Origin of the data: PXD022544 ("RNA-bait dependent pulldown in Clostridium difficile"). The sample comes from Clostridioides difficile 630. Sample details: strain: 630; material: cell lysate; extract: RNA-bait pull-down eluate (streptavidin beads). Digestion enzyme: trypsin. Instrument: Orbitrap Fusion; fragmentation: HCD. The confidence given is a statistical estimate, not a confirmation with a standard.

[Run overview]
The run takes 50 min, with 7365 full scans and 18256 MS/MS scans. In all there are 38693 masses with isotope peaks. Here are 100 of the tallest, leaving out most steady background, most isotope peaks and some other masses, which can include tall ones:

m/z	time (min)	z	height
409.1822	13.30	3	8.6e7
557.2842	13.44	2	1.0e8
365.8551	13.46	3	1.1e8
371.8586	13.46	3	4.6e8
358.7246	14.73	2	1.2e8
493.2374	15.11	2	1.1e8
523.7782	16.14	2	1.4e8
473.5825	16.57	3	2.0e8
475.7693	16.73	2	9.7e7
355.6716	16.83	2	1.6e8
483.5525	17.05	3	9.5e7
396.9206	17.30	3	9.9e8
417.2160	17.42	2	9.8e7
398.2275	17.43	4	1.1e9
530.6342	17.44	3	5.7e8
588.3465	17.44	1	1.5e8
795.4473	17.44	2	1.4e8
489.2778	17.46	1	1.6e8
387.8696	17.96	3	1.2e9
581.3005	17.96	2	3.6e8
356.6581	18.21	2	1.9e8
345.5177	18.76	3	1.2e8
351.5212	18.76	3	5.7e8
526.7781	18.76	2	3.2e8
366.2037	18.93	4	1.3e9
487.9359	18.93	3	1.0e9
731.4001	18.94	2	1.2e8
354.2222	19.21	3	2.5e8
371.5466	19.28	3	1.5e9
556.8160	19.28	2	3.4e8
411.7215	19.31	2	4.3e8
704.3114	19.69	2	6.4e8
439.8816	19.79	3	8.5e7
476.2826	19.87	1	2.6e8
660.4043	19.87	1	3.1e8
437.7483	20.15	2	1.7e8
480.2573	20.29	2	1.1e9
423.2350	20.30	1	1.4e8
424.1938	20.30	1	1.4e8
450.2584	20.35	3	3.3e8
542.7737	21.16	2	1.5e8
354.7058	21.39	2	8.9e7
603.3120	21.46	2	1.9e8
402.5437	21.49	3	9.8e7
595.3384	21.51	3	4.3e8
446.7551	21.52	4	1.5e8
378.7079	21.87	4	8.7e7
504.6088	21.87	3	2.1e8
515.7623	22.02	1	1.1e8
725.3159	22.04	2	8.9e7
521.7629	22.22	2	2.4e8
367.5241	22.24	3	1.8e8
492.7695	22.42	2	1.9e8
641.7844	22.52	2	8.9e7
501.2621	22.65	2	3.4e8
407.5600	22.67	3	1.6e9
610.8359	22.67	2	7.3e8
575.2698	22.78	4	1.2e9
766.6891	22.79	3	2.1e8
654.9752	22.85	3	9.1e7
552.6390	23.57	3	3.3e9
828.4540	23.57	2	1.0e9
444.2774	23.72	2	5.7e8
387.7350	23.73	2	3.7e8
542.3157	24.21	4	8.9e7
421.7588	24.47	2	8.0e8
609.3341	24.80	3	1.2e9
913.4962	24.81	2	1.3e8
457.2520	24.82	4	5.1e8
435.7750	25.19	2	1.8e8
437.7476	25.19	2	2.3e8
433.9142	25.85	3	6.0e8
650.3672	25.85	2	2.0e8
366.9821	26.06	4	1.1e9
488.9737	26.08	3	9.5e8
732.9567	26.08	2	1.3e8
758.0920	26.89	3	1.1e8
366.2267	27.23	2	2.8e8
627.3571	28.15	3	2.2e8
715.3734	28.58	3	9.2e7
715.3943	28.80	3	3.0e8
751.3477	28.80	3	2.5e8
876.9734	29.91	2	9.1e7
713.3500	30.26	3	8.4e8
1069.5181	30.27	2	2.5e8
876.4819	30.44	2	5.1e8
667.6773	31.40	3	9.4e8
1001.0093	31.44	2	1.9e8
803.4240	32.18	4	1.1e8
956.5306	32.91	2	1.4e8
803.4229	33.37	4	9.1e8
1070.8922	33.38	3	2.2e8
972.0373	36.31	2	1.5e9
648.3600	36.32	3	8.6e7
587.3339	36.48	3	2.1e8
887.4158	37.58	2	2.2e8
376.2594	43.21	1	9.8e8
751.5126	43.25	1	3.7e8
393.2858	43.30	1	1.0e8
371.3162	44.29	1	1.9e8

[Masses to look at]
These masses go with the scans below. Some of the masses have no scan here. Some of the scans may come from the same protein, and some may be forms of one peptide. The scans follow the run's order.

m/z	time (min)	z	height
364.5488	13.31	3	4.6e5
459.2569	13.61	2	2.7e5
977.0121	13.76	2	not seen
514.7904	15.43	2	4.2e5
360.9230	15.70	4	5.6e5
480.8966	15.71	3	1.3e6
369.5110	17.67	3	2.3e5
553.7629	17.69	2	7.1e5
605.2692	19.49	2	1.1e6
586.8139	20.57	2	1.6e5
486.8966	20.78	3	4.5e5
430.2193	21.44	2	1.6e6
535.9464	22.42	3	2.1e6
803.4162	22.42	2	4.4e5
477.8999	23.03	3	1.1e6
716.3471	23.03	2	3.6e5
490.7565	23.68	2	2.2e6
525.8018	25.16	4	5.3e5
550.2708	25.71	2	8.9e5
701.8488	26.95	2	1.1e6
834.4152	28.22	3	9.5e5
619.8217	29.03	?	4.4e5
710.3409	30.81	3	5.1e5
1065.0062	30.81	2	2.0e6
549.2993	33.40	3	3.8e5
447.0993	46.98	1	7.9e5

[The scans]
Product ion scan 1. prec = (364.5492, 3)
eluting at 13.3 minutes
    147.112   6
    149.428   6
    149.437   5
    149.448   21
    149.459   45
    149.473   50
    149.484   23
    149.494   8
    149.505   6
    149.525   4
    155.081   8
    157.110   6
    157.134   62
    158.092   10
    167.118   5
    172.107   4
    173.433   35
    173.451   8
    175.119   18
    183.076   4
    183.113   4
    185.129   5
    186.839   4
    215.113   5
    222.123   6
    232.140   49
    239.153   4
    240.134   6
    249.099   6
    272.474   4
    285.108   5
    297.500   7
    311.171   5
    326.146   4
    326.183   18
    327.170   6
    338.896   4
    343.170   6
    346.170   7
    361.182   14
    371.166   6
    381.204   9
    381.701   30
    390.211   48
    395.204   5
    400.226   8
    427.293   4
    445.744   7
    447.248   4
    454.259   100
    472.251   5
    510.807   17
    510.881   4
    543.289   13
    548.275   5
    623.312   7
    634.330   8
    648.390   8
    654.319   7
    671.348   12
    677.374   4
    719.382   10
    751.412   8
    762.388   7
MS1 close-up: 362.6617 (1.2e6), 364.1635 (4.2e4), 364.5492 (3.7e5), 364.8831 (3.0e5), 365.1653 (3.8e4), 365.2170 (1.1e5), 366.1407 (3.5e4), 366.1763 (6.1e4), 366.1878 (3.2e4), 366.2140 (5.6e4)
Peptide: AIIKYRDGR
Probability correct: 55%
Other candidates: none of these, 45%
Peaks accounted for:
    147.112   6 [n/a]
    149.428   6 [n/a]
    149.437   5 [n/a]
    149.448   21 [n/a]
    149.459   45 [n/a]
    149.473   50 [n/a]
    149.484   23 [n/a]
    149.494   8 [n/a]
    149.505   6 [n/a]
    149.525   4 [n/a]
    155.081   8 [n/a]
    157.110   6 [y1-H2O]
    157.134   62 [a2]
    158.092   10 [y1-NH3]
    167.118   5 [b2-H2O]
    172.107   4 [n/a]
    173.433   35 [n/a]
    173.451   8 [n/a]
    175.119   18 [y1]
    183.076   4 [n/a]
    183.113   4 [n/a]
    185.129   5 [b2]
    186.839   4 [n/a]
    215.113   5 [y2-NH3]
    222.123   6 [n/a]
    232.140   49 [y2]
    239.153   4 [n/a]
    240.134   6 [n/a]
    249.099   6 [n/a]
    272.474   4 [n/a]
    285.108   5 [n/a]
    297.500   7 [n/a]
    311.171   5 [n/a]
    326.146   4 [n/a]
    326.183   18 [n/a]
    327.170   6 [n/a]
    338.896   4 [n/a]
    343.170   6 [n/a]
    346.170   7 [n/a]
    361.182   14 [n/a]
    371.166   6 [n/a]
    381.204   9 [n/a]
    381.701   30 [n/a]
    390.211   48 [n/a]
    395.204   5 [n/a]
    400.226   8 [n/a]
    427.293   4 [n/a]
    445.744   7 [y7-NH3++]
    447.248   4 [n/a]
    454.259   100 [y7++]
    472.251   5 [n/a]
    510.807   17 [n/a]
    510.881   4 [n/a]
    543.289   13 [n/a]
    548.275   5 [n/a]
    623.312   7 [n/a]
    634.330   8 [n/a]
    648.390   8 [n/a]
    654.319   7 [n/a]
    671.348   12 [n/a]
    677.374   4 [n/a]
    719.382   10 [n/a]
    751.412   8 [n/a]
    762.388   7 [n/a]

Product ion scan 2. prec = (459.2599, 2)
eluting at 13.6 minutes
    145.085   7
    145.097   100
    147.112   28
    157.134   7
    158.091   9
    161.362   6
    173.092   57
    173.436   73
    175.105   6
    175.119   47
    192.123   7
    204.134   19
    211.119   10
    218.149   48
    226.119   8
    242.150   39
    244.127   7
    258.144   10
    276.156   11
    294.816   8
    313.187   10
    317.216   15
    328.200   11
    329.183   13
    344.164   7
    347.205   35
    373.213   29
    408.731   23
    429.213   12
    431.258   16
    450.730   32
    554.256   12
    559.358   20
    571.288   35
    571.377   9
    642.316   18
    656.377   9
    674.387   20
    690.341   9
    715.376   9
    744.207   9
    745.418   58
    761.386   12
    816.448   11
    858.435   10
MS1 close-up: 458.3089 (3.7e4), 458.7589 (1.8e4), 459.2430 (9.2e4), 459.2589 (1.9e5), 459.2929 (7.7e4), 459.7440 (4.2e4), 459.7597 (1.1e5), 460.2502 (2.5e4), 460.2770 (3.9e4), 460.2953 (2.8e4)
Peptide: TAADKNLGK
Probability correct: 90%
Peaks accounted for:
    145.085   7 [n/a]
    145.097   100 [a2]
    147.112   28 [y1]
    157.134   7 [n/a]
    158.091   9 [n/a]
    161.362   6 [n/a]
    173.092   57 [b2]
    173.436   73 [n/a]
    175.105   6 [n/a]
    175.119   47 [n/a]
    192.123   7 [n/a]
    204.134   19 [y2]
    211.119   10 [n/a]
    218.149   48 [n/a]
    226.119   8 [b3-H2O]
    242.150   39 [n/a]
    244.127   7 [b3]
    258.144   10 [n/a]
    276.156   11 [n/a]
    294.816   8 [n/a]
    313.187   10 [n/a]
    317.216   15 [y3]
    328.200   11 [n/a]
    329.183   13 [y6-NH3++]
    344.164   7 [n/a]
    347.205   35 [n/a]
    373.213   29 [y7++]
    408.731   23 [y8++]
    429.213   12 [n/a]
    431.258   16 [y4]
    450.730   32 [n/a]
    554.256   12 [n/a]
    559.358   20 [y5]
    571.288   35 [n/a]
    571.377   9 [n/a]
    642.316   18 [n/a]
    656.377   9 [y6-H2O]
    674.387   20 [y6]
    690.341   9 [n/a]
    715.376   9 [n/a]
    744.207   9 [n/a]
    745.418   58 [y7]
    761.386   12 [n/a]
    816.448   11 [y8]
    858.435   10 [n/a]

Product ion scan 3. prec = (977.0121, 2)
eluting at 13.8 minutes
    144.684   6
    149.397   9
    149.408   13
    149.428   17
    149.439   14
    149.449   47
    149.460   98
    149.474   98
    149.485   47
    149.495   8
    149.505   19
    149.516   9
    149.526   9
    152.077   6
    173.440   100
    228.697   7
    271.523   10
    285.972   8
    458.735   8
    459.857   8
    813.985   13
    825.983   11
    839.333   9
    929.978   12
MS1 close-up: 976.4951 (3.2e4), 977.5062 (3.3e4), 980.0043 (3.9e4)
Peptide: no peptide assigned

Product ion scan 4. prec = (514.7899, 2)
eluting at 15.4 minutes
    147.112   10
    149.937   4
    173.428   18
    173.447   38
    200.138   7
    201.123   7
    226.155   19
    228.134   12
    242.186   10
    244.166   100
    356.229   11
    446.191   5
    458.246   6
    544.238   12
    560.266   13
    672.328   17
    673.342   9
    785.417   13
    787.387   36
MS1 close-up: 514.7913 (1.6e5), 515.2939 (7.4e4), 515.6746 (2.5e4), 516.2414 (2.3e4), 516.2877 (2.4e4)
Peptide: IKNISNDPK
Probability correct: 99%
Peaks accounted for:
    147.112   10 [y1]
    149.937   4 [n/a]
    173.428   18 [n/a]
    173.447   38 [n/a]
    200.138   7 [internal-NI-CO]
    201.123   7 [internal-IS]
    226.155   19 [b4-H2O++]
    228.134   12 [internal-NI]
    242.186   10 [b2]
    244.166   100 [y2]
    356.229   11 [b3]
    446.191   5 [n/a]
    458.246   6 [y8++]
    544.238   12 [n/a]
    560.266   13 [y5]
    672.328   17 [n/a]
    673.342   9 [y6]
    785.417   13 [b7]
    787.387   36 [y7]

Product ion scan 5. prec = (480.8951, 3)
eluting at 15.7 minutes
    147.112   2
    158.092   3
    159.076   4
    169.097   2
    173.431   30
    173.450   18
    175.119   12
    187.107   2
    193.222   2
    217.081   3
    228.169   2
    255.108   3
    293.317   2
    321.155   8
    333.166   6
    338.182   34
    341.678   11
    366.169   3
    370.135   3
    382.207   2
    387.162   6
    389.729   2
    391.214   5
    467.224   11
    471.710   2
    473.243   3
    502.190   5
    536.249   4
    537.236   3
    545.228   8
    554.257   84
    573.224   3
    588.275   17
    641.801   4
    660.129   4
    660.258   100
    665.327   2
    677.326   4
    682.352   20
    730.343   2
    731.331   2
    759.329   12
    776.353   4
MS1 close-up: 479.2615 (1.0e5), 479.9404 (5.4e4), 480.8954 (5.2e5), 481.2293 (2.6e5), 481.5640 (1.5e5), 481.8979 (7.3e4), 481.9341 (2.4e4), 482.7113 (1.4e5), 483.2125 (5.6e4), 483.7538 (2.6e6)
Peptide: SADRDDVKSEYR
Probability correct: 99%
Peaks accounted for:
    147.112   2 [n/a]
    158.092   3 [y1-NH3]
    159.076   4 [b2]
    169.097   2 [n/a]
    173.431   30 [n/a]
    173.450   18 [n/a]
    175.119   12 [y1]
    187.107   2 [n/a]
    193.222   2 [n/a]
    217.081   3 [internal-SE]
    228.169   2 [internal-VK]
    255.108   3 [n/a]
    293.317   2 [n/a]
    321.155   8 [y2-NH3]
    333.166   6 [y5-NH3++]
    338.182   34 [y2]
    341.678   11 [y5++]
    366.169   3 [n/a]
    370.135   3 [n/a]
    382.207   2 [y6-H2O++]
    387.162   6 [internal-DRD]
    389.729   2 [n/a]
    391.214   5 [y6++]
    467.224   11 [y3]
    471.710   2 [n/a]
    473.243   3 [n/a]
    502.190   5 [internal-DRDD]
    536.249   4 [y4-H2O]
    537.236   3 [n/a]
    545.228   8 [b5]
    554.257   84 [y4]
    573.224   3 [n/a]
    588.275   17 [n/a]
    641.801   4 [y10++]
    660.129   4 [n/a]
    660.258   100 [b6]
    665.327   2 [y5-NH3]
    677.326   4 [y11++]
    682.352   20 [y5]
    730.343   2 [n/a]
    731.331   2 [a7]
    759.329   12 [b7]
    776.353   4 [n/a]

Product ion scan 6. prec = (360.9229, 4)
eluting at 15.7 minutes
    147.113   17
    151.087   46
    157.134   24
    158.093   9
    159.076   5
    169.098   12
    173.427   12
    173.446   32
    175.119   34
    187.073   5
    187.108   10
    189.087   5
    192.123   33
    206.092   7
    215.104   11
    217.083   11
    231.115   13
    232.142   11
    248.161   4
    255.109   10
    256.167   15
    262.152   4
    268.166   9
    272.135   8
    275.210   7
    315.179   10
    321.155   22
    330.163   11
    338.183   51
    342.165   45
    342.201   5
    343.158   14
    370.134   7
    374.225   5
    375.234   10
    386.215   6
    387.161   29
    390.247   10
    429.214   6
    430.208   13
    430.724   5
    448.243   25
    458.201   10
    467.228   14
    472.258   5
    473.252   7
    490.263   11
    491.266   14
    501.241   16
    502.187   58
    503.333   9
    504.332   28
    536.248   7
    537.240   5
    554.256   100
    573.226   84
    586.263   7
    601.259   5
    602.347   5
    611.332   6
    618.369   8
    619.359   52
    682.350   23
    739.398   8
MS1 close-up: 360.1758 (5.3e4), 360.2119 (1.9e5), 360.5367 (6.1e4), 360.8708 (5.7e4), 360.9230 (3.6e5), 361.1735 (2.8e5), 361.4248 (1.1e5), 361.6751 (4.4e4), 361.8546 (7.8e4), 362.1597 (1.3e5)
The same neutral mass as scan 5, at another charge and at about the same time. Recurring here: scan 5's b2, y1, y2, y3, y4 and y5.
Peptide: SADRDDVKSEYR
Probability correct: 99%
Peaks accounted for:
    147.113   17 [n/a]
    151.087   46 [n/a]
    157.134   24 [n/a]
    158.093   9 [y1-NH3]
    159.076   5 [b2]
    169.098   12 [n/a]
    173.427   12 [n/a]
    173.446   32 [n/a]
    175.119   34 [y1]
    187.073   5 [n/a]
    187.108   10 [n/a]
    189.087   5 [n/a]
    192.123   33 [n/a]
    206.092   7 [n/a]
    215.104   11 [n/a]
    217.083   11 [n/a]
    231.115   13 [n/a]
    232.142   11 [n/a]
    248.161   4 [n/a]
    255.109   10 [n/a]
    256.167   15 [n/a]
    262.152   4 [n/a]
    268.166   9 [n/a]
    272.135   8 [n/a]
    275.210   7 [n/a]
    315.179   10 [n/a]
    321.155   22 [y2-NH3]
    330.163   11 [n/a]
    338.183   51 [y2]
    342.165   45 [n/a]
    342.201   5 [n/a]
    343.158   14 [n/a]
    370.134   7 [n/a]
    374.225   5 [n/a]
    375.234   10 [n/a]
    386.215   6 [n/a]
    387.161   29 [internal-DRD]
    390.247   10 [n/a]
    429.214   6 [n/a]
    430.208   13 [b4]
    430.724   5 [n/a]
    448.243   25 [n/a]
    458.201   10 [internal-ADRD]
    467.228   14 [y3]
    472.258   5 [n/a]
    473.252   7 [n/a]
    490.263   11 [n/a]
    491.266   14 [n/a]
    501.241   16 [n/a]
    502.187   58 [internal-DRDD]
    503.333   9 [n/a]
    504.332   28 [n/a]
    536.248   7 [y4-H2O]
    537.240   5 [n/a]
    554.256   100 [y4]
    573.226   84 [n/a]
    586.263   7 [n/a]
    601.259   5 [n/a]
    602.347   5 [n/a]
    611.332   6 [n/a]
    618.369   8 [n/a]
    619.359   52 [n/a]
    682.350   23 [y5]
    739.398   8 [n/a]

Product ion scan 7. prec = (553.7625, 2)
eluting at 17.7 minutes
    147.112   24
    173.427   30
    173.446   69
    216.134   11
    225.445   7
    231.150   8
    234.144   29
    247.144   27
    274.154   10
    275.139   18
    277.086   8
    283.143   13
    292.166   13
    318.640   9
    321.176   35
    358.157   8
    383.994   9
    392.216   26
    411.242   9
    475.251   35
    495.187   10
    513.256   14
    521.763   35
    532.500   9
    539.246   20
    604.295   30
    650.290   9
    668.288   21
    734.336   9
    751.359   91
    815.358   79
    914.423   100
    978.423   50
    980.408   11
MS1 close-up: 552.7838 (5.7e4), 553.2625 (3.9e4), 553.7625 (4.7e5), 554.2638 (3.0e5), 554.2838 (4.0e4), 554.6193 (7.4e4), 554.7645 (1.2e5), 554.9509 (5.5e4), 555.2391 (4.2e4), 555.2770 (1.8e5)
Peptide: KYFEM[+15.9949]ASSK
Probability correct: 99%
Peaks accounted for:
    147.112   24 [y1]
    173.427   30 [n/a]
    173.446   69 [n/a]
    216.134   11 [y2-H2O]
    225.445   7 [n/a]
    231.150   8 [n/a]
    234.144   29 [y2]
    247.144   27 [n/a]
    274.154   10 [b2-H2O]
    275.139   18 [b2-NH3]
    277.086   8 [internal-EM[+15.9949]]
    283.143   13 [n/a]
    292.166   13 [b2]
    318.640   9 [n/a]
    321.176   35 [y3]
    358.157   8 [b5++]
    383.994   9 [n/a]
    392.216   26 [y4]
    411.242   9 [a3]
    475.251   35 [y5-CH4SO]
    495.187   10 [internal-FEM[+15.9949]A]
    513.256   14 [n/a]
    521.763   35 [prec-CH4SO++]
    532.500   9 [n/a]
    539.246   20 [y5]
    604.295   30 [y6-CH4SO]
    650.290   9 [y6-H2O]
    668.288   21 [y6]
    734.336   9 [n/a]
    751.359   91 [y7-CH4SO]
    815.358   79 [y7]
    914.423   100 [y8-CH4SO]
    978.423   50 [y8]
    980.408   11 [n/a]

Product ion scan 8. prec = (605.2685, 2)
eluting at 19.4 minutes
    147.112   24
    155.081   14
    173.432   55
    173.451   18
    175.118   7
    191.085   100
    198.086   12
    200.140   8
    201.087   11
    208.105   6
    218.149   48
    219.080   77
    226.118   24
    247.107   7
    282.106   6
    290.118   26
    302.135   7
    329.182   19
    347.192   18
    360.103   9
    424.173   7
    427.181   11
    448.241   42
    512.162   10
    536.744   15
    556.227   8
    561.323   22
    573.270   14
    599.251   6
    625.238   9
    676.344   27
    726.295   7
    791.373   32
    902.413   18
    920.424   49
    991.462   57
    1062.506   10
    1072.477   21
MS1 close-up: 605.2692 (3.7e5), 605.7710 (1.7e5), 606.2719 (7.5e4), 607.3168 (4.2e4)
Peptide: M[+15.9949]AAEDDITEAK
Probability correct: 99%
Peaks accounted for:
    147.112   24 [y1]
    155.081   14 [b2-CH4SO]
    173.432   55 [n/a]
    173.451   18 [n/a]
    175.118   7 [n/a]
    191.085   100 [a2]
    198.086   12 [n/a]
    200.140   8 [y2-H2O]
    201.087   11 [internal-AE]
    208.105   6 [n/a]
    218.149   48 [y2]
    219.080   77 [b2]
    226.118   24 [b3-CH4SO]
    247.107   7 [n/a]
    282.106   6 [n/a]
    290.118   26 [b3]
    302.135   7 [internal-TEA]
    329.182   19 [y3-H2O]
    347.192   18 [y3]
    360.103   9 [internal-EDD]
    424.173   7 [n/a]
    427.181   11 [n/a]
    448.241   42 [y4]
    512.162   10 [n/a]
    536.744   15 [n/a]
    556.227   8 [n/a]
    561.323   22 [y5]
    573.270   14 [prec-CH4SO++]
    599.251   6 [n/a]
    625.238   9 [n/a]
    676.344   27 [y6]
    726.295   7 [n/a]
    791.373   32 [y7]
    902.413   18 [y8-H2O]
    920.424   49 [y8]
    991.462   57 [y9]
    1062.506   10 [y10]
    1072.477   21 [n/a]

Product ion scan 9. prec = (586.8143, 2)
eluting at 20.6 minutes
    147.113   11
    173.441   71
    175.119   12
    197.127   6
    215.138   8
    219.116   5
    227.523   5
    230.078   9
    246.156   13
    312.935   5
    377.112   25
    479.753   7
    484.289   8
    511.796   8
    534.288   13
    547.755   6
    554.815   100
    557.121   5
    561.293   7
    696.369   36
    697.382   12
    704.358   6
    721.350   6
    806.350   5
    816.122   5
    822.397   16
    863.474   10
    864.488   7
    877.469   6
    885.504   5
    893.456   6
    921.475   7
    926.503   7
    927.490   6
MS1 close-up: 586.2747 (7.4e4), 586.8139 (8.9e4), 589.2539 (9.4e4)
Peptide: no peptide assigned

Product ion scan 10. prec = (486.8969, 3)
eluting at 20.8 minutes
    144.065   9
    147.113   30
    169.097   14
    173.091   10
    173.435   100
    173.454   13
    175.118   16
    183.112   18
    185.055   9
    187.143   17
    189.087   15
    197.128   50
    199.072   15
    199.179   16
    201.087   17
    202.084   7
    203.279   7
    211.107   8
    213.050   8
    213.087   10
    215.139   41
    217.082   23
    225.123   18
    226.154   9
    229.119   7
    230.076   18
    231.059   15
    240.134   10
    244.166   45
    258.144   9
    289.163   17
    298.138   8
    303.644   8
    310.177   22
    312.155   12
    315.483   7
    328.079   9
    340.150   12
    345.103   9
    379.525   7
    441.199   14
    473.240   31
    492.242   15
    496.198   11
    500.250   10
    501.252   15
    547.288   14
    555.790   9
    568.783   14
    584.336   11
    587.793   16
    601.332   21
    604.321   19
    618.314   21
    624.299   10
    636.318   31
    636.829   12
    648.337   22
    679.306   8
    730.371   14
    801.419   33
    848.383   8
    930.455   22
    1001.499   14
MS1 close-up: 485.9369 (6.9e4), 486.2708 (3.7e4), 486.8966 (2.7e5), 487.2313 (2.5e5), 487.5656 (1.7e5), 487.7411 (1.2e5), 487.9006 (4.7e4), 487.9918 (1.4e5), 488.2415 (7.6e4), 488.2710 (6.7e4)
Peptide: LNDDAEAEKYYK
Probability correct: 99%
Peaks accounted for:
    144.065   9 [n/a]
    147.113   30 [y1]
    169.097   14 [n/a]
    173.091   10 [n/a]
    173.435   100 [n/a]
    173.454   13 [n/a]
    175.118   16 [n/a]
    183.112   18 [n/a]
    185.055   9 [n/a]
    187.143   17 [n/a]
    189.087   15 [n/a]
    197.128   50 [n/a]
    199.072   15 [n/a]
    199.179   16 [n/a]
    201.087   17 [n/a]
    202.084   7 [n/a]
    203.279   7 [n/a]
    211.107   8 [b2-NH3]
    213.050   8 [n/a]
    213.087   10 [n/a]
    215.139   41 [n/a]
    217.082   23 [n/a]
    225.123   18 [n/a]
    226.154   9 [n/a]
    229.119   7 [n/a]
    230.076   18 [n/a]
    231.059   15 [n/a]
    240.134   10 [n/a]
    244.166   45 [n/a]
    258.144   9 [n/a]
    289.163   17 [n/a]
    298.138   8 [n/a]
    303.644   8 [n/a]
    310.177   22 [y2]
    312.155   12 [n/a]
    315.483   7 [n/a]
    328.079   9 [n/a]
    340.150   12 [n/a]
    345.103   9 [internal-NDD]
    379.525   7 [n/a]
    441.199   14 [n/a]
    473.240   31 [y3]
    492.242   15 [y8-H2O++]
    496.198   11 [n/a]
    500.250   10 [n/a]
    501.252   15 [y8++]
    547.288   14 [n/a]
    555.790   9 [n/a]
    568.783   14 [n/a]
    584.336   11 [n/a]
    587.793   16 [n/a]
    601.332   21 [y4]
    604.321   19 [n/a]
    618.314   21 [n/a]
    624.299   10 [n/a]
    636.318   31 [n/a]
    636.829   12 [n/a]
    648.337   22 [n/a]
    679.306   8 [n/a]
    730.371   14 [y5]
    801.419   33 [y6]
    848.383   8 [n/a]
    930.455   22 [y7]
    1001.499   14 [y8]

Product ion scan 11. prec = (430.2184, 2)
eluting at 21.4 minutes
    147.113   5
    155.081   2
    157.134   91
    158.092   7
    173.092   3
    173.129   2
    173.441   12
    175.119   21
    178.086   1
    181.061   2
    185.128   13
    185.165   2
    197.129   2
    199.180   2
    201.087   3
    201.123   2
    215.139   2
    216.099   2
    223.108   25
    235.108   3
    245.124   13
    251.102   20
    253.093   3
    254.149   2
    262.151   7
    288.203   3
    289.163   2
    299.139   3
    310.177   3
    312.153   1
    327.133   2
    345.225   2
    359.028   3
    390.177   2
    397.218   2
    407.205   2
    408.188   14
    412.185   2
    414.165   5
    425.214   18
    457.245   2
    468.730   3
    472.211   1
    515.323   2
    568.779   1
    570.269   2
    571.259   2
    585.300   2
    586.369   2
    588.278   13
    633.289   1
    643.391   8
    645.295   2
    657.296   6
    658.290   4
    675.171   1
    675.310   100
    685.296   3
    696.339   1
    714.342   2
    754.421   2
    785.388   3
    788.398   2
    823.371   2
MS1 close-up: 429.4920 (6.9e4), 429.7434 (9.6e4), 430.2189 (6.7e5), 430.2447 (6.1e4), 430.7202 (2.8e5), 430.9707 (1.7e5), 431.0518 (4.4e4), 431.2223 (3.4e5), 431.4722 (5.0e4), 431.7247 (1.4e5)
Peptide: AISYYSR
Probability correct: 99%
Peaks accounted for:
    147.113   5 [n/a]
    155.081   2 [n/a]
    157.134   91 [a2]
    158.092   7 [y1-NH3]
    173.092   3 [n/a]
    173.129   2 [internal-IS-CO]
    173.441   12 [n/a]
    175.119   21 [y1]
    178.086   1 [n/a]
    181.061   2 [n/a]
    185.128   13 [b2]
    185.165   2 [n/a]
    197.129   2 [n/a]
    199.180   2 [n/a]
    201.087   3 [n/a]
    201.123   2 [internal-IS]
    215.139   2 [n/a]
    216.099   2 [n/a]
    223.108   25 [internal-SY-CO]
    235.108   3 [n/a]
    245.124   13 [y2-NH3]
    251.102   20 [internal-SY]
    253.093   3 [n/a]
    254.149   2 [b3-H2O]
    262.151   7 [y2]
    288.203   3 [n/a]
    289.163   2 [n/a]
    299.139   3 [internal-YY-CO]
    310.177   3 [n/a]
    312.153   1 [n/a]
    327.133   2 [internal-YY]
    345.225   2 [n/a]
    359.028   3 [n/a]
    390.177   2 [n/a]
    397.218   2 [n/a]
    407.205   2 [y3-H2O]
    408.188   14 [y3-NH3]
    412.185   2 [n/a]
    414.165   5 [internal-SYY]
    425.214   18 [y3]
    457.245   2 [n/a]
    468.730   3 [n/a]
    472.211   1 [n/a]
    515.323   2 [n/a]
    568.779   1 [n/a]
    570.269   2 [y4-H2O]
    571.259   2 [n/a]
    585.300   2 [n/a]
    586.369   2 [n/a]
    588.278   13 [y4]
    633.289   1 [n/a]
    643.391   8 [n/a]
    645.295   2 [n/a]
    657.296   6 [y5-H2O]
    658.290   4 [y5-NH3]
    675.171   1 [n/a]
    675.310   100 [y5]
    685.296   3 [n/a]
    696.339   1 [n/a]
    714.342   2 [n/a]
    754.421   2 [n/a]
    785.388   3 [n/a]
    788.398   2 [y6]
    823.371   2 [n/a]

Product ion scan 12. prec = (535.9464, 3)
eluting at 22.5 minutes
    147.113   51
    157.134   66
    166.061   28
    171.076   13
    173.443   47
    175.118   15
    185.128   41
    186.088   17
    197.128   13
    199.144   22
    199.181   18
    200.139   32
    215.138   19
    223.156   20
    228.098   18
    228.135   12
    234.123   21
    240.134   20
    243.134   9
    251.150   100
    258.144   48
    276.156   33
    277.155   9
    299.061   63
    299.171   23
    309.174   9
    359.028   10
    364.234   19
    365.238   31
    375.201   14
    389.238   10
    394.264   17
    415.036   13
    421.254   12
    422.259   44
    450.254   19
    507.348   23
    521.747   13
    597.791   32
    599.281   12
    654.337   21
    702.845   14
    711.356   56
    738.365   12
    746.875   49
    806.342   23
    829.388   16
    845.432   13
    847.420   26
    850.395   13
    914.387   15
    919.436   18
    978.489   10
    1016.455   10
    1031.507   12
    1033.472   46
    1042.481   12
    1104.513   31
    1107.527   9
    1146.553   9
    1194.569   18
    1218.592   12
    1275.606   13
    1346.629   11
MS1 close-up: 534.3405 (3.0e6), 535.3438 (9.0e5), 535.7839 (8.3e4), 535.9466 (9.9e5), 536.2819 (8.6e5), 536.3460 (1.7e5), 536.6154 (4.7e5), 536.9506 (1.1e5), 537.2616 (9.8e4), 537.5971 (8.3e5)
Peptide: LANLYNRENEIEK
Probability correct: 99%
Peaks accounted for:
    147.113   51 [y1]
    157.134   66 [a2]
    166.061   28 [n/a]
    171.076   13 [n/a]
    173.443   47 [n/a]
    175.118   15 [n/a]
    185.128   41 [b2]
    186.088   17 [n/a]
    197.128   13 [n/a]
    199.144   22 [n/a]
    199.181   18 [n/a]
    200.139   32 [n/a]
    215.138   19 [n/a]
    223.156   20 [n/a]
    228.098   18 [n/a]
    228.135   12 [n/a]
    234.123   21 [n/a]
    240.134   20 [n/a]
    243.134   9 [n/a]
    251.150   100 [n/a]
    258.144   48 [y2-H2O]
    276.156   33 [y2]
    277.155   9 [n/a]
    299.061   63 [n/a]
    299.171   23 [b3]
    309.174   9 [n/a]
    359.028   10 [n/a]
    364.234   19 [n/a]
    365.238   31 [n/a]
    375.201   14 [n/a]
    389.238   10 [y3]
    394.264   17 [n/a]
    415.036   13 [n/a]
    421.254   12 [n/a]
    422.259   44 [n/a]
    450.254   19 [n/a]
    507.348   23 [n/a]
    521.747   13 [n/a]
    597.791   32 [y9++]
    599.281   12 [n/a]
    654.337   21 [y10++]
    702.845   14 [y11-NH3++]
    711.356   56 [y11++]
    738.365   12 [y12-NH3++]
    746.875   49 [y12++]
    806.342   23 [n/a]
    829.388   16 [n/a]
    845.432   13 [n/a]
    847.420   26 [n/a]
    850.395   13 [n/a]
    914.387   15 [n/a]
    919.436   18 [n/a]
    978.489   10 [n/a]
    1016.455   10 [n/a]
    1031.507   12 [y8]
    1033.472   46 [n/a]
    1042.481   12 [n/a]
    1104.513   31 [n/a]
    1107.527   9 [n/a]
    1146.553   9 [n/a]
    1194.569   18 [y9]
    1218.592   12 [n/a]
    1275.606   13 [n/a]
    1346.629   11 [n/a]

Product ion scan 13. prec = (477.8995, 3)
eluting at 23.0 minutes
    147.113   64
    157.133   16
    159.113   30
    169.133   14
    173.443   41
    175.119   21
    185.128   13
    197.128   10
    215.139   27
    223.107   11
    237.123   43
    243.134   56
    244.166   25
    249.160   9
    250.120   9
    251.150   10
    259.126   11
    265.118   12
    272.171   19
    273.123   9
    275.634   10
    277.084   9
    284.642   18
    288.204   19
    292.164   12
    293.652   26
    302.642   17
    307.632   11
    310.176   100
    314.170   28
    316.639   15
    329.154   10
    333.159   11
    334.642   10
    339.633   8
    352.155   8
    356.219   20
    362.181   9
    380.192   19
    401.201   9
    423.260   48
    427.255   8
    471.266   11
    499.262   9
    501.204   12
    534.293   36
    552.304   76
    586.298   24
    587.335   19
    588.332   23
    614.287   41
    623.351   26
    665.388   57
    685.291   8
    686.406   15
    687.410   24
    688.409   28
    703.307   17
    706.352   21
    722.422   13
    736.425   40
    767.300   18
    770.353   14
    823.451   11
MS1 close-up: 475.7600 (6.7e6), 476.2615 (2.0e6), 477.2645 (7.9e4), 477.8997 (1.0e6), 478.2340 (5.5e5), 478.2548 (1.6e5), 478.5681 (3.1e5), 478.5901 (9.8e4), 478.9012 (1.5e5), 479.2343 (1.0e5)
Peptide: M[+15.9949]GKM[+15.9949]ESAIELYK
Probability correct: 99%
Peaks accounted for:
    147.113   64 [y1]
    157.133   16 [n/a]
    159.113   30 [n/a]
    169.133   14 [n/a]
    173.443   41 [n/a]
    175.119   21 [n/a]
    185.128   13 [n/a]
    197.128   10 [n/a]
    215.139   27 [n/a]
    223.107   11 [n/a]
    237.123   43 [n/a]
    243.134   56 [n/a]
    244.166   25 [n/a]
    249.160   9 [n/a]
    250.120   9 [n/a]
    251.150   10 [n/a]
    259.126   11 [n/a]
    265.118   12 [n/a]
    272.171   19 [n/a]
    273.123   9 [n/a]
    275.634   10 [n/a]
    277.084   9 [n/a]
    284.642   18 [n/a]
    288.204   19 [n/a]
    292.164   12 [y2-H2O]
    293.652   26 [n/a]
    302.642   17 [n/a]
    307.632   11 [n/a]
    310.176   100 [y2]
    314.170   28 [internal-AIE]
    316.639   15 [n/a]
    329.154   10 [n/a]
    333.159   11 [b3]
    334.642   10 [n/a]
    339.633   8 [b6-H2O++]
    352.155   8 [n/a]
    356.219   20 [internal-IEL]
    362.181   9 [n/a]
    380.192   19 [n/a]
    401.201   9 [internal-ESAI]
    423.260   48 [y3]
    427.255   8 [internal-AIEL]
    471.266   11 [n/a]
    499.262   9 [n/a]
    501.204   12 [n/a]
    534.293   36 [y4-H2O]
    552.304   76 [y4]
    586.298   24 [n/a]
    587.335   19 [n/a]
    588.332   23 [n/a]
    614.287   41 [n/a]
    623.351   26 [n/a]
    665.388   57 [y5]
    685.291   8 [n/a]
    686.406   15 [n/a]
    687.410   24 [n/a]
    688.409   28 [n/a]
    703.307   17 [b7-CH4SO]
    706.352   21 [n/a]
    722.422   13 [n/a]
    736.425   40 [y6]
    767.300   18 [b7]
    770.353   14 [n/a]
    823.451   11 [y7]

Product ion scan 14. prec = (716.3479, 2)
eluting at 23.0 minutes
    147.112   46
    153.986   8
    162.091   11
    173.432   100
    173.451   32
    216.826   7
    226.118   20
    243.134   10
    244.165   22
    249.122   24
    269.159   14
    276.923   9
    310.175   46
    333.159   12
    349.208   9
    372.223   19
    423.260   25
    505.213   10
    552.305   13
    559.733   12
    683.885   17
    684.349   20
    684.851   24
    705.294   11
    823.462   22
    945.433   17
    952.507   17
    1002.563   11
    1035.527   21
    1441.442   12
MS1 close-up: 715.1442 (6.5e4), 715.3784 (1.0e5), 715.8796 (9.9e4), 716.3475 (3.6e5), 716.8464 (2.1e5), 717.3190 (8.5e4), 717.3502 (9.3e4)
Same neutral mass as scan 13, at another charge and at about the same time. Recurring here: scan 13's b3, y1, y2, y3, y4 and y7.
Peptide: M[+15.9949]GKM[+15.9949]ESAIELYK
Probability correct: 99%
Peaks accounted for:
    147.112   46 [y1]
    153.986   8 [n/a]
    162.091   11 [n/a]
    173.432   100 [n/a]
    173.451   32 [n/a]
    216.826   7 [n/a]
    226.118   20 [n/a]
    243.134   10 [n/a]
    244.165   22 [n/a]
    249.122   24 [n/a]
    269.159   14 [b3-CH4SO]
    276.923   9 [n/a]
    310.175   46 [y2]
    333.159   12 [b3]
    349.208   9 [n/a]
    372.223   19 [n/a]
    423.260   25 [y3]
    505.213   10 [b9++]
    552.305   13 [y4]
    559.733   12 [n/a]
    683.885   17 [n/a]
    684.349   20 [prec-CH4SO++]
    684.851   24 [prec-CH4SO++ 13C]
    705.294   11 [n/a]
    823.462   22 [y7]
    945.433   17 [b9-CH4SO]
    952.507   17 [y8]
    1002.563   11 [n/a]
    1035.527   21 [n/a]
    1441.442   12 [n/a]

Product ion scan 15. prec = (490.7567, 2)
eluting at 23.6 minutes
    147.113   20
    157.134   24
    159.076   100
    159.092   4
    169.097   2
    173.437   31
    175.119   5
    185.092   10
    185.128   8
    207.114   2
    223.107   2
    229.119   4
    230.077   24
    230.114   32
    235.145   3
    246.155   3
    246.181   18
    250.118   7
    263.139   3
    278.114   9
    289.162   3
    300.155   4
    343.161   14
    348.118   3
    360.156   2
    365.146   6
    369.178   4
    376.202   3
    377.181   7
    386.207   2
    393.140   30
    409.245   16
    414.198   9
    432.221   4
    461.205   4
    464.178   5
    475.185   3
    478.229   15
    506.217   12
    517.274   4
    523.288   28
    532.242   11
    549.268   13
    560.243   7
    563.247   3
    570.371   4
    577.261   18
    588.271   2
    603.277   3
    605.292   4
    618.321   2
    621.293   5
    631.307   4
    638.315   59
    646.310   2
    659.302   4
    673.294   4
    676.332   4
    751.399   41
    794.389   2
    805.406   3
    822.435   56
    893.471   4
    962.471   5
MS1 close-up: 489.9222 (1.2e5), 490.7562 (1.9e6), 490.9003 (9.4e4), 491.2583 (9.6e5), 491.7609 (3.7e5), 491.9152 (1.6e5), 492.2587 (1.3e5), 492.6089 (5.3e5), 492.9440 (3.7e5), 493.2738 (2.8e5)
Peptide: SAALDNYVK
Probability correct: 99%
Peaks accounted for:
    147.113   20 [y1]
    157.134   24 [internal-AL-CO]
    159.076   100 [b2]
    159.092   4 [n/a]
    169.097   2 [n/a]
    173.437   31 [n/a]
    175.119   5 [n/a]
    185.092   10 [n/a]
    185.128   8 [internal-AL]
    207.114   2 [n/a]
    223.107   2 [n/a]
    229.119   4 [internal-LD]
    230.077   24 [internal-DN]
    230.114   32 [b3]
    235.145   3 [internal-YV-CO]
    246.155   3 [n/a]
    246.181   18 [y2]
    250.118   7 [internal-NY-CO]
    263.139   3 [internal-YV]
    278.114   9 [internal-NY]
    289.162   3 [n/a]
    300.155   4 [internal-ALD]
    343.161   14 [internal-LDN]
    348.118   3 [n/a]
    360.156   2 [n/a]
    365.146   6 [n/a]
    369.178   4 [n/a]
    376.202   3 [y6++]
    377.181   7 [internal-NYV]
    386.207   2 [n/a]
    393.140   30 [internal-DNY]
    409.245   16 [y3]
    414.198   9 [internal-ALDN]
    432.221   4 [n/a]
    461.205   4 [n/a]
    464.178   5 [n/a]
    475.185   3 [n/a]
    478.229   15 [n/a]
    506.217   12 [n/a]
    517.274   4 [n/a]
    523.288   28 [y4]
    532.242   11 [n/a]
    549.268   13 [n/a]
    560.243   7 [n/a]
    563.247   3 [n/a]
    570.371   4 [n/a]
    577.261   18 [n/a]
    588.271   2 [n/a]
    603.277   3 [n/a]
    605.292   4 [n/a]
    618.321   2 [n/a]
    621.293   5 [y5-NH3]
    631.307   4 [n/a]
    638.315   59 [y5]
    646.310   2 [n/a]
    659.302   4 [n/a]
    673.294   4 [n/a]
    676.332   4 [n/a]
    751.399   41 [y6]
    794.389   2 [n/a]
    805.406   3 [y7-NH3]
    822.435   56 [y7]
    893.471   4 [y8]
    962.471   5 [n/a]

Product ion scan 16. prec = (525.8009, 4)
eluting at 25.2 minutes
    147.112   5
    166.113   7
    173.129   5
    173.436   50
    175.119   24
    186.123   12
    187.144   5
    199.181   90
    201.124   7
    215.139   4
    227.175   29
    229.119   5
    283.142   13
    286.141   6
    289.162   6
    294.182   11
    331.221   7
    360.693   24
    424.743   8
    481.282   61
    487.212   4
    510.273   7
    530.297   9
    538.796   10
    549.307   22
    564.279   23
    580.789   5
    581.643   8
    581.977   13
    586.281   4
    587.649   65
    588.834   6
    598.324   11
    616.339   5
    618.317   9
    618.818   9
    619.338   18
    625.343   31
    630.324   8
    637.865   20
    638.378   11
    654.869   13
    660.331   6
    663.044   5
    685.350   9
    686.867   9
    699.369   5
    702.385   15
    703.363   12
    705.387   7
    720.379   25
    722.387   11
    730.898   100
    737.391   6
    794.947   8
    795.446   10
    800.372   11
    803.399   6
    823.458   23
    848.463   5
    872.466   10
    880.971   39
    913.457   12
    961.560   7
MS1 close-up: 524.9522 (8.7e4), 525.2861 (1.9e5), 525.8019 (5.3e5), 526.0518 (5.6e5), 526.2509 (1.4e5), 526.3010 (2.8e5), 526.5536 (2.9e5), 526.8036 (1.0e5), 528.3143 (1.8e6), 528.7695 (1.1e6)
Peptide: IILNGKGEVVDIKPYERR isolated at M+1
Probability correct: 90%
Peaks accounted for:
    147.112   5 [n/a]
    166.113   7 [y2++]
    173.129   5 [n/a]
    173.436   50 [n/a]
    175.119   24 [y1]
    186.123   12 [internal-GK]
    187.144   5 [n/a]
    199.181   90 [a2]
    201.124   7 [internal-EV-CO]
    215.139   4 [n/a]
    227.175   29 [b2]
    229.119   5 [internal-EV]
    283.142   13 [n/a]
    286.141   6 [internal-GEV]
    289.162   6 [n/a]
    294.182   11 [n/a]
    331.221   7 [y2]
    360.693   24 [y5++]
    424.743   8 [y6++]
    481.282   61 [y7++]
    487.212   4 [n/a]
    510.273   7 [n/a]
    530.297   9 [y13+++]
    538.796   10 [y8++]
    549.307   22 [y14+++]
    564.279   23 [n/a]
    580.789   5 [n/a]
    581.643   8 [n/a]
    581.977   13 [n/a]
    586.281   4 [n/a]
    587.649   65 [n/a]
    588.834   6 [n/a]
    598.324   11 [n/a]
    616.339   5 [n/a]
    618.317   9 [n/a]
    618.818   9 [n/a]
    619.338   18 [n/a]
    625.343   31 [n/a]
    630.324   8 [n/a]
    637.865   20 [y10++]
    638.378   11 [n/a]
    654.869   13 [n/a]
    660.331   6 [n/a]
    663.044   5 [n/a]
    685.350   9 [n/a]
    686.867   9 [n/a]
    699.369   5 [n/a]
    702.385   15 [y11++]
    703.363   12 [n/a]
    705.387   7 [n/a]
    720.379   25 [y5]
    722.387   11 [y12-NH3++]
    730.898   100 [y12++]
    737.391   6 [n/a]
    794.947   8 [y13++]
    795.446   10 [y13++ 13C]
    800.372   11 [n/a]
    803.399   6 [n/a]
    823.458   23 [y14++]
    848.463   5 [n/a]
    872.466   10 [n/a]
    880.971   39 [n/a]
    913.457   12 [n/a]
    961.560   7 [y7]

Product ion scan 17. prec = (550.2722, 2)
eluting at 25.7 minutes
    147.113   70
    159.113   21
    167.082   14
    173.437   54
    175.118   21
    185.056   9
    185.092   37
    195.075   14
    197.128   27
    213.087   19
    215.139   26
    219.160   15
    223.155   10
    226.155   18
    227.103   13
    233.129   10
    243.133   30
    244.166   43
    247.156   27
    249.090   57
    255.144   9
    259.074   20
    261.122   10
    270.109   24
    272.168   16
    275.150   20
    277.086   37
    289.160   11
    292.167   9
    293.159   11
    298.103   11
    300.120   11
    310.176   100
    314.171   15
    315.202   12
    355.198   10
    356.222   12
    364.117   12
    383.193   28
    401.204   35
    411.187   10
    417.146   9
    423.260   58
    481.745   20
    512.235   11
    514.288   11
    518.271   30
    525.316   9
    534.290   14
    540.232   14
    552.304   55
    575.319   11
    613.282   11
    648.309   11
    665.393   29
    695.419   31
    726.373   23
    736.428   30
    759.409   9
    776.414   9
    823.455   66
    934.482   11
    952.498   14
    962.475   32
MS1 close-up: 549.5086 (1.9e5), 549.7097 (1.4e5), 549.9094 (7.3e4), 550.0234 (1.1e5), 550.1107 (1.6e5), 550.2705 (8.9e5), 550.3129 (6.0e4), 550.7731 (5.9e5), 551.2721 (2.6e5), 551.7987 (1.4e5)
Against scan 13, the neutral mass is about 332.15 Da lighter. Shared peaks include scan 13's y1, y2, y3, y4, y5, y6 and y7.
Peptide: M[+15.9949]ESAIELYK
Probability correct: 99%
Peaks accounted for:
    147.113   70 [y1]
    159.113   21 [n/a]
    167.082   14 [n/a]
    173.437   54 [n/a]
    175.118   21 [n/a]
    185.056   9 [n/a]
    185.092   37 [n/a]
    195.075   14 [n/a]
    197.128   27 [n/a]
    213.087   19 [b2-CH4SO]
    215.139   26 [n/a]
    219.160   15 [n/a]
    223.155   10 [n/a]
    226.155   18 [n/a]
    227.103   13 [n/a]
    233.129   10 [n/a]
    243.133   30 [n/a]
    244.166   43 [n/a]
    247.156   27 [n/a]
    249.090   57 [a2]
    255.144   9 [n/a]
    259.074   20 [b2-H2O]
    261.122   10 [n/a]
    270.109   24 [n/a]
    272.168   16 [n/a]
    275.150   20 [n/a]
    277.086   37 [b2]
    289.160   11 [n/a]
    292.167   9 [y2-H2O]
    293.159   11 [n/a]
    298.103   11 [n/a]
    300.120   11 [b3-CH4SO]
    310.176   100 [y2]
    314.171   15 [internal-AIE]
    315.202   12 [n/a]
    355.198   10 [n/a]
    356.222   12 [n/a]
    364.117   12 [b3]
    383.193   28 [n/a]
    401.204   35 [internal-ESAI]
    411.187   10 [n/a]
    417.146   9 [b4-H2O]
    423.260   58 [y3]
    481.745   20 [n/a]
    512.235   11 [n/a]
    514.288   11 [n/a]
    518.271   30 [prec-CH4SO++]
    525.316   9 [n/a]
    534.290   14 [y4-H2O]
    540.232   14 [n/a]
    552.304   55 [y4]
    575.319   11 [n/a]
    613.282   11 [b6-CH4SO]
    648.309   11 [n/a]
    665.393   29 [y5]
    695.419   31 [n/a]
    726.373   23 [n/a]
    736.428   30 [y6]
    759.409   9 [n/a]
    776.414   9 [n/a]
    823.455   66 [y7]
    934.482   11 [y8-H2O]
    952.498   14 [y8]
    962.475   32 [n/a]

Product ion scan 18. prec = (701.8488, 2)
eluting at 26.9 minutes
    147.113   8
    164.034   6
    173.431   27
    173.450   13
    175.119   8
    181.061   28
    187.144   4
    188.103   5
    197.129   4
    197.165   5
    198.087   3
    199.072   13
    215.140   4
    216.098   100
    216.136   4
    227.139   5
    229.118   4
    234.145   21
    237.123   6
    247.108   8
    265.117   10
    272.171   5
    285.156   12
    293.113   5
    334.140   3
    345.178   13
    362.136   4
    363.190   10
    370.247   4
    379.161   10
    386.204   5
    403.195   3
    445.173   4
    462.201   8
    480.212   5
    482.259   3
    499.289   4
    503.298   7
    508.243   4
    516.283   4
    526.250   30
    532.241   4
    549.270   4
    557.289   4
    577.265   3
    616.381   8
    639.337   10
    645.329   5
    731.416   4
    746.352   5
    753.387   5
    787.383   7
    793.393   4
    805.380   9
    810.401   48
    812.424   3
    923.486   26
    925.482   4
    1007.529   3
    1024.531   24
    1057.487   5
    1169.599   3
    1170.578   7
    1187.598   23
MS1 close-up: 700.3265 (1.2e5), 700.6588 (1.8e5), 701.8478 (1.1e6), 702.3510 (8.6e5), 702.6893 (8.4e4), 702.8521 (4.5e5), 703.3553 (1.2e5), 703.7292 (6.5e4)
Peptide: SQYTLGNIYESK
Probability correct: 99%
Peaks accounted for:
    147.113   8 [y1]
    164.034   6 [n/a]
    173.431   27 [n/a]
    173.450   13 [n/a]
    175.119   8 [n/a]
    181.061   28 [n/a]
    187.144   4 [internal-TL-CO]
    188.103   5 [a2]
    197.129   4 [internal-TL-H2O]
    197.165   5 [n/a]
    198.087   3 [b2-H2O]
    199.072   13 [b2-NH3]
    215.140   4 [internal-TL]
    216.098   100 [b2]
    216.136   4 [y2-H2O]
    227.139   5 [n/a]
    229.118   4 [n/a]
    234.145   21 [y2]
    237.123   6 [internal-YT-CO]
    247.108   8 [internal-YT-H2O]
    265.117   10 [internal-YT]
    272.171   5 [n/a]
    285.156   12 [internal-LGN]
    293.113   5 [internal-YE]
    334.140   3 [n/a]
    345.178   13 [y3-H2O]
    362.136   4 [b3-NH3]
    363.190   10 [y3]
    370.247   4 [n/a]
    379.161   10 [b3]
    386.204   5 [internal-TLGN]
    403.195   3 [n/a]
    445.173   4 [n/a]
    462.201   8 [b4-H2O]
    480.212   5 [b4]
    482.259   3 [n/a]
    499.289   4 [n/a]
    503.298   7 [n/a]
    508.243   4 [y4-H2O]
    516.283   4 [n/a]
    526.250   30 [y4]
    532.241   4 [n/a]
    549.270   4 [n/a]
    557.289   4 [n/a]
    577.265   3 [n/a]
    616.381   8 [n/a]
    639.337   10 [y5]
    645.329   5 [n/a]
    731.416   4 [n/a]
    746.352   5 [b7-H2O]
    753.387   5 [y6]
    787.383   7 [n/a]
    793.393   4 [n/a]
    805.380   9 [n/a]
    810.401   48 [y7]
    812.424   3 [n/a]
    923.486   26 [y8]
    925.482   4 [n/a]
    1007.529   3 [n/a]
    1024.531   24 [y9]
    1057.487   5 [n/a]
    1169.599   3 [y10-H2O]
    1170.578   7 [y10-NH3]
    1187.598   23 [y10]

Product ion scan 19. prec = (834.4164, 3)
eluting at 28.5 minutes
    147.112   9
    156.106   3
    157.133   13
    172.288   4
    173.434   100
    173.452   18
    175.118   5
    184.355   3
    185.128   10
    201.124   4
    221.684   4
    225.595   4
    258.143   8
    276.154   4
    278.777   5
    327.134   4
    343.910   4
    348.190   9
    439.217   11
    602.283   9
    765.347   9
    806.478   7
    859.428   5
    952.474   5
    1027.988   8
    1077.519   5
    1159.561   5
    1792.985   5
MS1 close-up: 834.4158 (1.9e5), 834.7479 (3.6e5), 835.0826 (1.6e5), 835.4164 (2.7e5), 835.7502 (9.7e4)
Peptide: LAYVYDRKEELGDAIYYYEK
Probability correct: 90%
Peaks accounted for:
    147.112   9 [y1]
    156.106   3 [n/a]
    157.133   13 [a2]
    172.288   4 [n/a]
    173.434   100 [n/a]
    173.452   18 [n/a]
    175.118   5 [n/a]
    184.355   3 [n/a]
    185.128   10 [b2]
    201.124   4 [n/a]
    221.684   4 [n/a]
    225.595   4 [n/a]
    258.143   8 [y2-H2O]
    276.154   4 [y2]
    278.777   5 [n/a]
    327.134   4 [n/a]
    343.910   4 [n/a]
    348.190   9 [b3]
    439.217   11 [y3]
    602.283   9 [y4]
    765.347   9 [y5]
    806.478   7 [n/a]
    859.428   5 [n/a]
    952.474   5 [n/a]
    1027.988   8 [y16++]
    1077.519   5 [y17++]
    1159.561   5 [n/a]
    1792.985   5 [n/a]

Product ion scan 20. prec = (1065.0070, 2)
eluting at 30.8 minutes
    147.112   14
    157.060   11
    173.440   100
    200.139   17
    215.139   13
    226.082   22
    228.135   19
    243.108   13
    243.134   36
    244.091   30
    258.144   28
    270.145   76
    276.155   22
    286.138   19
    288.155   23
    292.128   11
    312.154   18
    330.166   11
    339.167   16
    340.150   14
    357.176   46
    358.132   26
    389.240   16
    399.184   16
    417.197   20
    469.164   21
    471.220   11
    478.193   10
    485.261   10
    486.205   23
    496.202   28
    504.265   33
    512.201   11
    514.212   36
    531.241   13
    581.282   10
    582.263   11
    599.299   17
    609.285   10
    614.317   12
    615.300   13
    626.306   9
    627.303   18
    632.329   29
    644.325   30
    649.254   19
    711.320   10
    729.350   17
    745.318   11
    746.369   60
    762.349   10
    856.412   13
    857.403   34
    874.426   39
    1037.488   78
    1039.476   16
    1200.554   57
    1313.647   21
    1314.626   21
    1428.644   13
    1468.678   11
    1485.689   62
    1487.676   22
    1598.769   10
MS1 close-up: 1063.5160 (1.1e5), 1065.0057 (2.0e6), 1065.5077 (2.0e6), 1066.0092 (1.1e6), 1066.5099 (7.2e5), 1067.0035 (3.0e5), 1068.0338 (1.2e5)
Peptide: SSLENLGDLYYQNQDIEK
Probability correct: 99%
Peaks accounted for:
    147.112   14 [y1]
    157.060   11 [b2-H2O]
    173.440   100 [n/a]
    200.139   17 [internal-NL-CO]
    215.139   13 [internal-LE-CO]
    226.082   22 [internal-EN-H2O]
    228.135   19 [internal-NL]
    243.108   13 [internal-QN]
    243.134   36 [internal-LE]
    244.091   30 [internal-EN]
    258.144   28 [y2-H2O]
    270.145   76 [b3-H2O]
    276.155   22 [y2]
    286.138   19 [internal-LGD]
    288.155   23 [b3]
    292.128   11 [internal-YQ]
    312.154   18 [internal-SLE-H2O]
    330.166   11 [internal-SLE]
    339.167   16 [internal-LEN-H2O]
    340.150   14 [n/a]
    357.176   46 [internal-LEN]
    358.132   26 [n/a]
    389.240   16 [y3]
    399.184   16 [b4-H2O]
    417.197   20 [b4]
    469.164   21 [n/a]
    471.220   11 [internal-NQDI]
    478.193   10 [n/a]
    485.261   10 [n/a]
    486.205   23 [n/a]
    496.202   28 [n/a]
    504.265   33 [y4]
    512.201   11 [n/a]
    514.212   36 [b5-NH3]
    531.241   13 [b5]
    581.282   10 [n/a]
    582.263   11 [n/a]
    599.299   17 [n/a]
    609.285   10 [n/a]
    614.317   12 [y5-H2O]
    615.300   13 [y5-NH3]
    626.306   9 [b6-H2O]
    627.303   18 [b6-NH3]
    632.329   29 [y5]
    644.325   30 [b6]
    649.254   19 [n/a]
    711.320   10 [n/a]
    729.350   17 [y6-NH3]
    745.318   11 [n/a]
    746.369   60 [y6]
    762.349   10 [n/a]
    856.412   13 [y7-H2O]
    857.403   34 [y7-NH3]
    874.426   39 [y7]
    1037.488   78 [y8]
    1039.476   16 [n/a]
    1200.554   57 [y9]
    1313.647   21 [y10]
    1314.626   21 [n/a]
    1428.644   13 [n/a]
    1468.678   11 [n/a]
    1485.689   62 [y12]
    1487.676   22 [n/a]
    1598.769   10 [y13]

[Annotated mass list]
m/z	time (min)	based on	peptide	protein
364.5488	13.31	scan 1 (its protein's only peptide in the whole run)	AIIKYRDGR (uncertain)	NAD(P)-binding oxidoreductase (Q183U0), if the peptide is right (rests on one peptide)
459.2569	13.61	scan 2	TAADKNLGK	Multiprotein-complex assembly TPR repeat-containing protein (Q185R2)
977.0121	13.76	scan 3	not assigned	-
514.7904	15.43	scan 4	IKNISNDPK	Multiprotein-complex assembly TPR repeat-containing protein (Q185R2)
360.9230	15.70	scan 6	SADRDDVKSEYR	Multiprotein-complex assembly TPR repeat-containing protein (Q185R2)
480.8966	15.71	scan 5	SADRDDVKSEYR	Multiprotein-complex assembly TPR repeat-containing protein (Q185R2)
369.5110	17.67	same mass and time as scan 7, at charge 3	KYFEM[+15.9949]ASSK	Multiprotein-complex assembly TPR repeat-containing protein (Q185R2)
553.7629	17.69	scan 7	KYFEM[+15.9949]ASSK	Multiprotein-complex assembly TPR repeat-containing protein (Q185R2)
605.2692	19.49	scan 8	M[+15.9949]AAEDDITEAK	Multiprotein-complex assembly TPR repeat-containing protein (Q185R2)
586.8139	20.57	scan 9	not assigned	-
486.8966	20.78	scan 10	LNDDAEAEKYYK	Multiprotein-complex assembly TPR repeat-containing protein (Q185R2)
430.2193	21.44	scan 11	AISYYSR	Multiprotein-complex assembly TPR repeat-containing protein (Q185R2)
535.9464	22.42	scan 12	LANLYNRENEIEK	Multiprotein-complex assembly TPR repeat-containing protein (Q185R2)
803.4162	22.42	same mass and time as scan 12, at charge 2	LANLYNRENEIEK	Multiprotein-complex assembly TPR repeat-containing protein (Q185R2)
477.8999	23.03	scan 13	M[+15.9949]GKM[+15.9949]ESAIELYK	Multiprotein-complex assembly TPR repeat-containing protein (Q185R2)
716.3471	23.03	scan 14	M[+15.9949]GKM[+15.9949]ESAIELYK	Multiprotein-complex assembly TPR repeat-containing protein (Q185R2)
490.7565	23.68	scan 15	SAALDNYVK	Multiprotein-complex assembly TPR repeat-containing protein (Q185R2)
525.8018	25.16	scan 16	IILNGKGEVVDIKPYERR isolated at M+1	rnr
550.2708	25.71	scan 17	M[+15.9949]ESAIELYK	Multiprotein-complex assembly TPR repeat-containing protein (Q185R2)
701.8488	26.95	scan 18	SQYTLGNIYESK	Multiprotein-complex assembly TPR repeat-containing protein (Q185R2)
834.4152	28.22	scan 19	LAYVYDRKEELGDAIYYYEK	Multiprotein-complex assembly TPR repeat-containing protein (Q185R2)
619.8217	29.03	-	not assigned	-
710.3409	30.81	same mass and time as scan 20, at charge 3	SSLENLGDLYYQNQDIEK	Multiprotein-complex assembly TPR repeat-containing protein (Q185R2)
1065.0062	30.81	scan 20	SSLENLGDLYYQNQDIEK	Multiprotein-complex assembly TPR repeat-containing protein (Q185R2)
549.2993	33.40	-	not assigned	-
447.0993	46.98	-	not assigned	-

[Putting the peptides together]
- Scans 2, 4, 5, 6, 7, 8, 10, 11, 12, 13, 14, 15, 17, 18, 19 and 20: 14 peptides of Multiprotein-complex assembly TPR repeat-containing protein (CD630_21230, Q185R2). These scans cover residues 11-19, 31-63, 139-147, 236-267, 280-292, 299-309, 339-363, 421-429 and 510-521 of its 623 residues.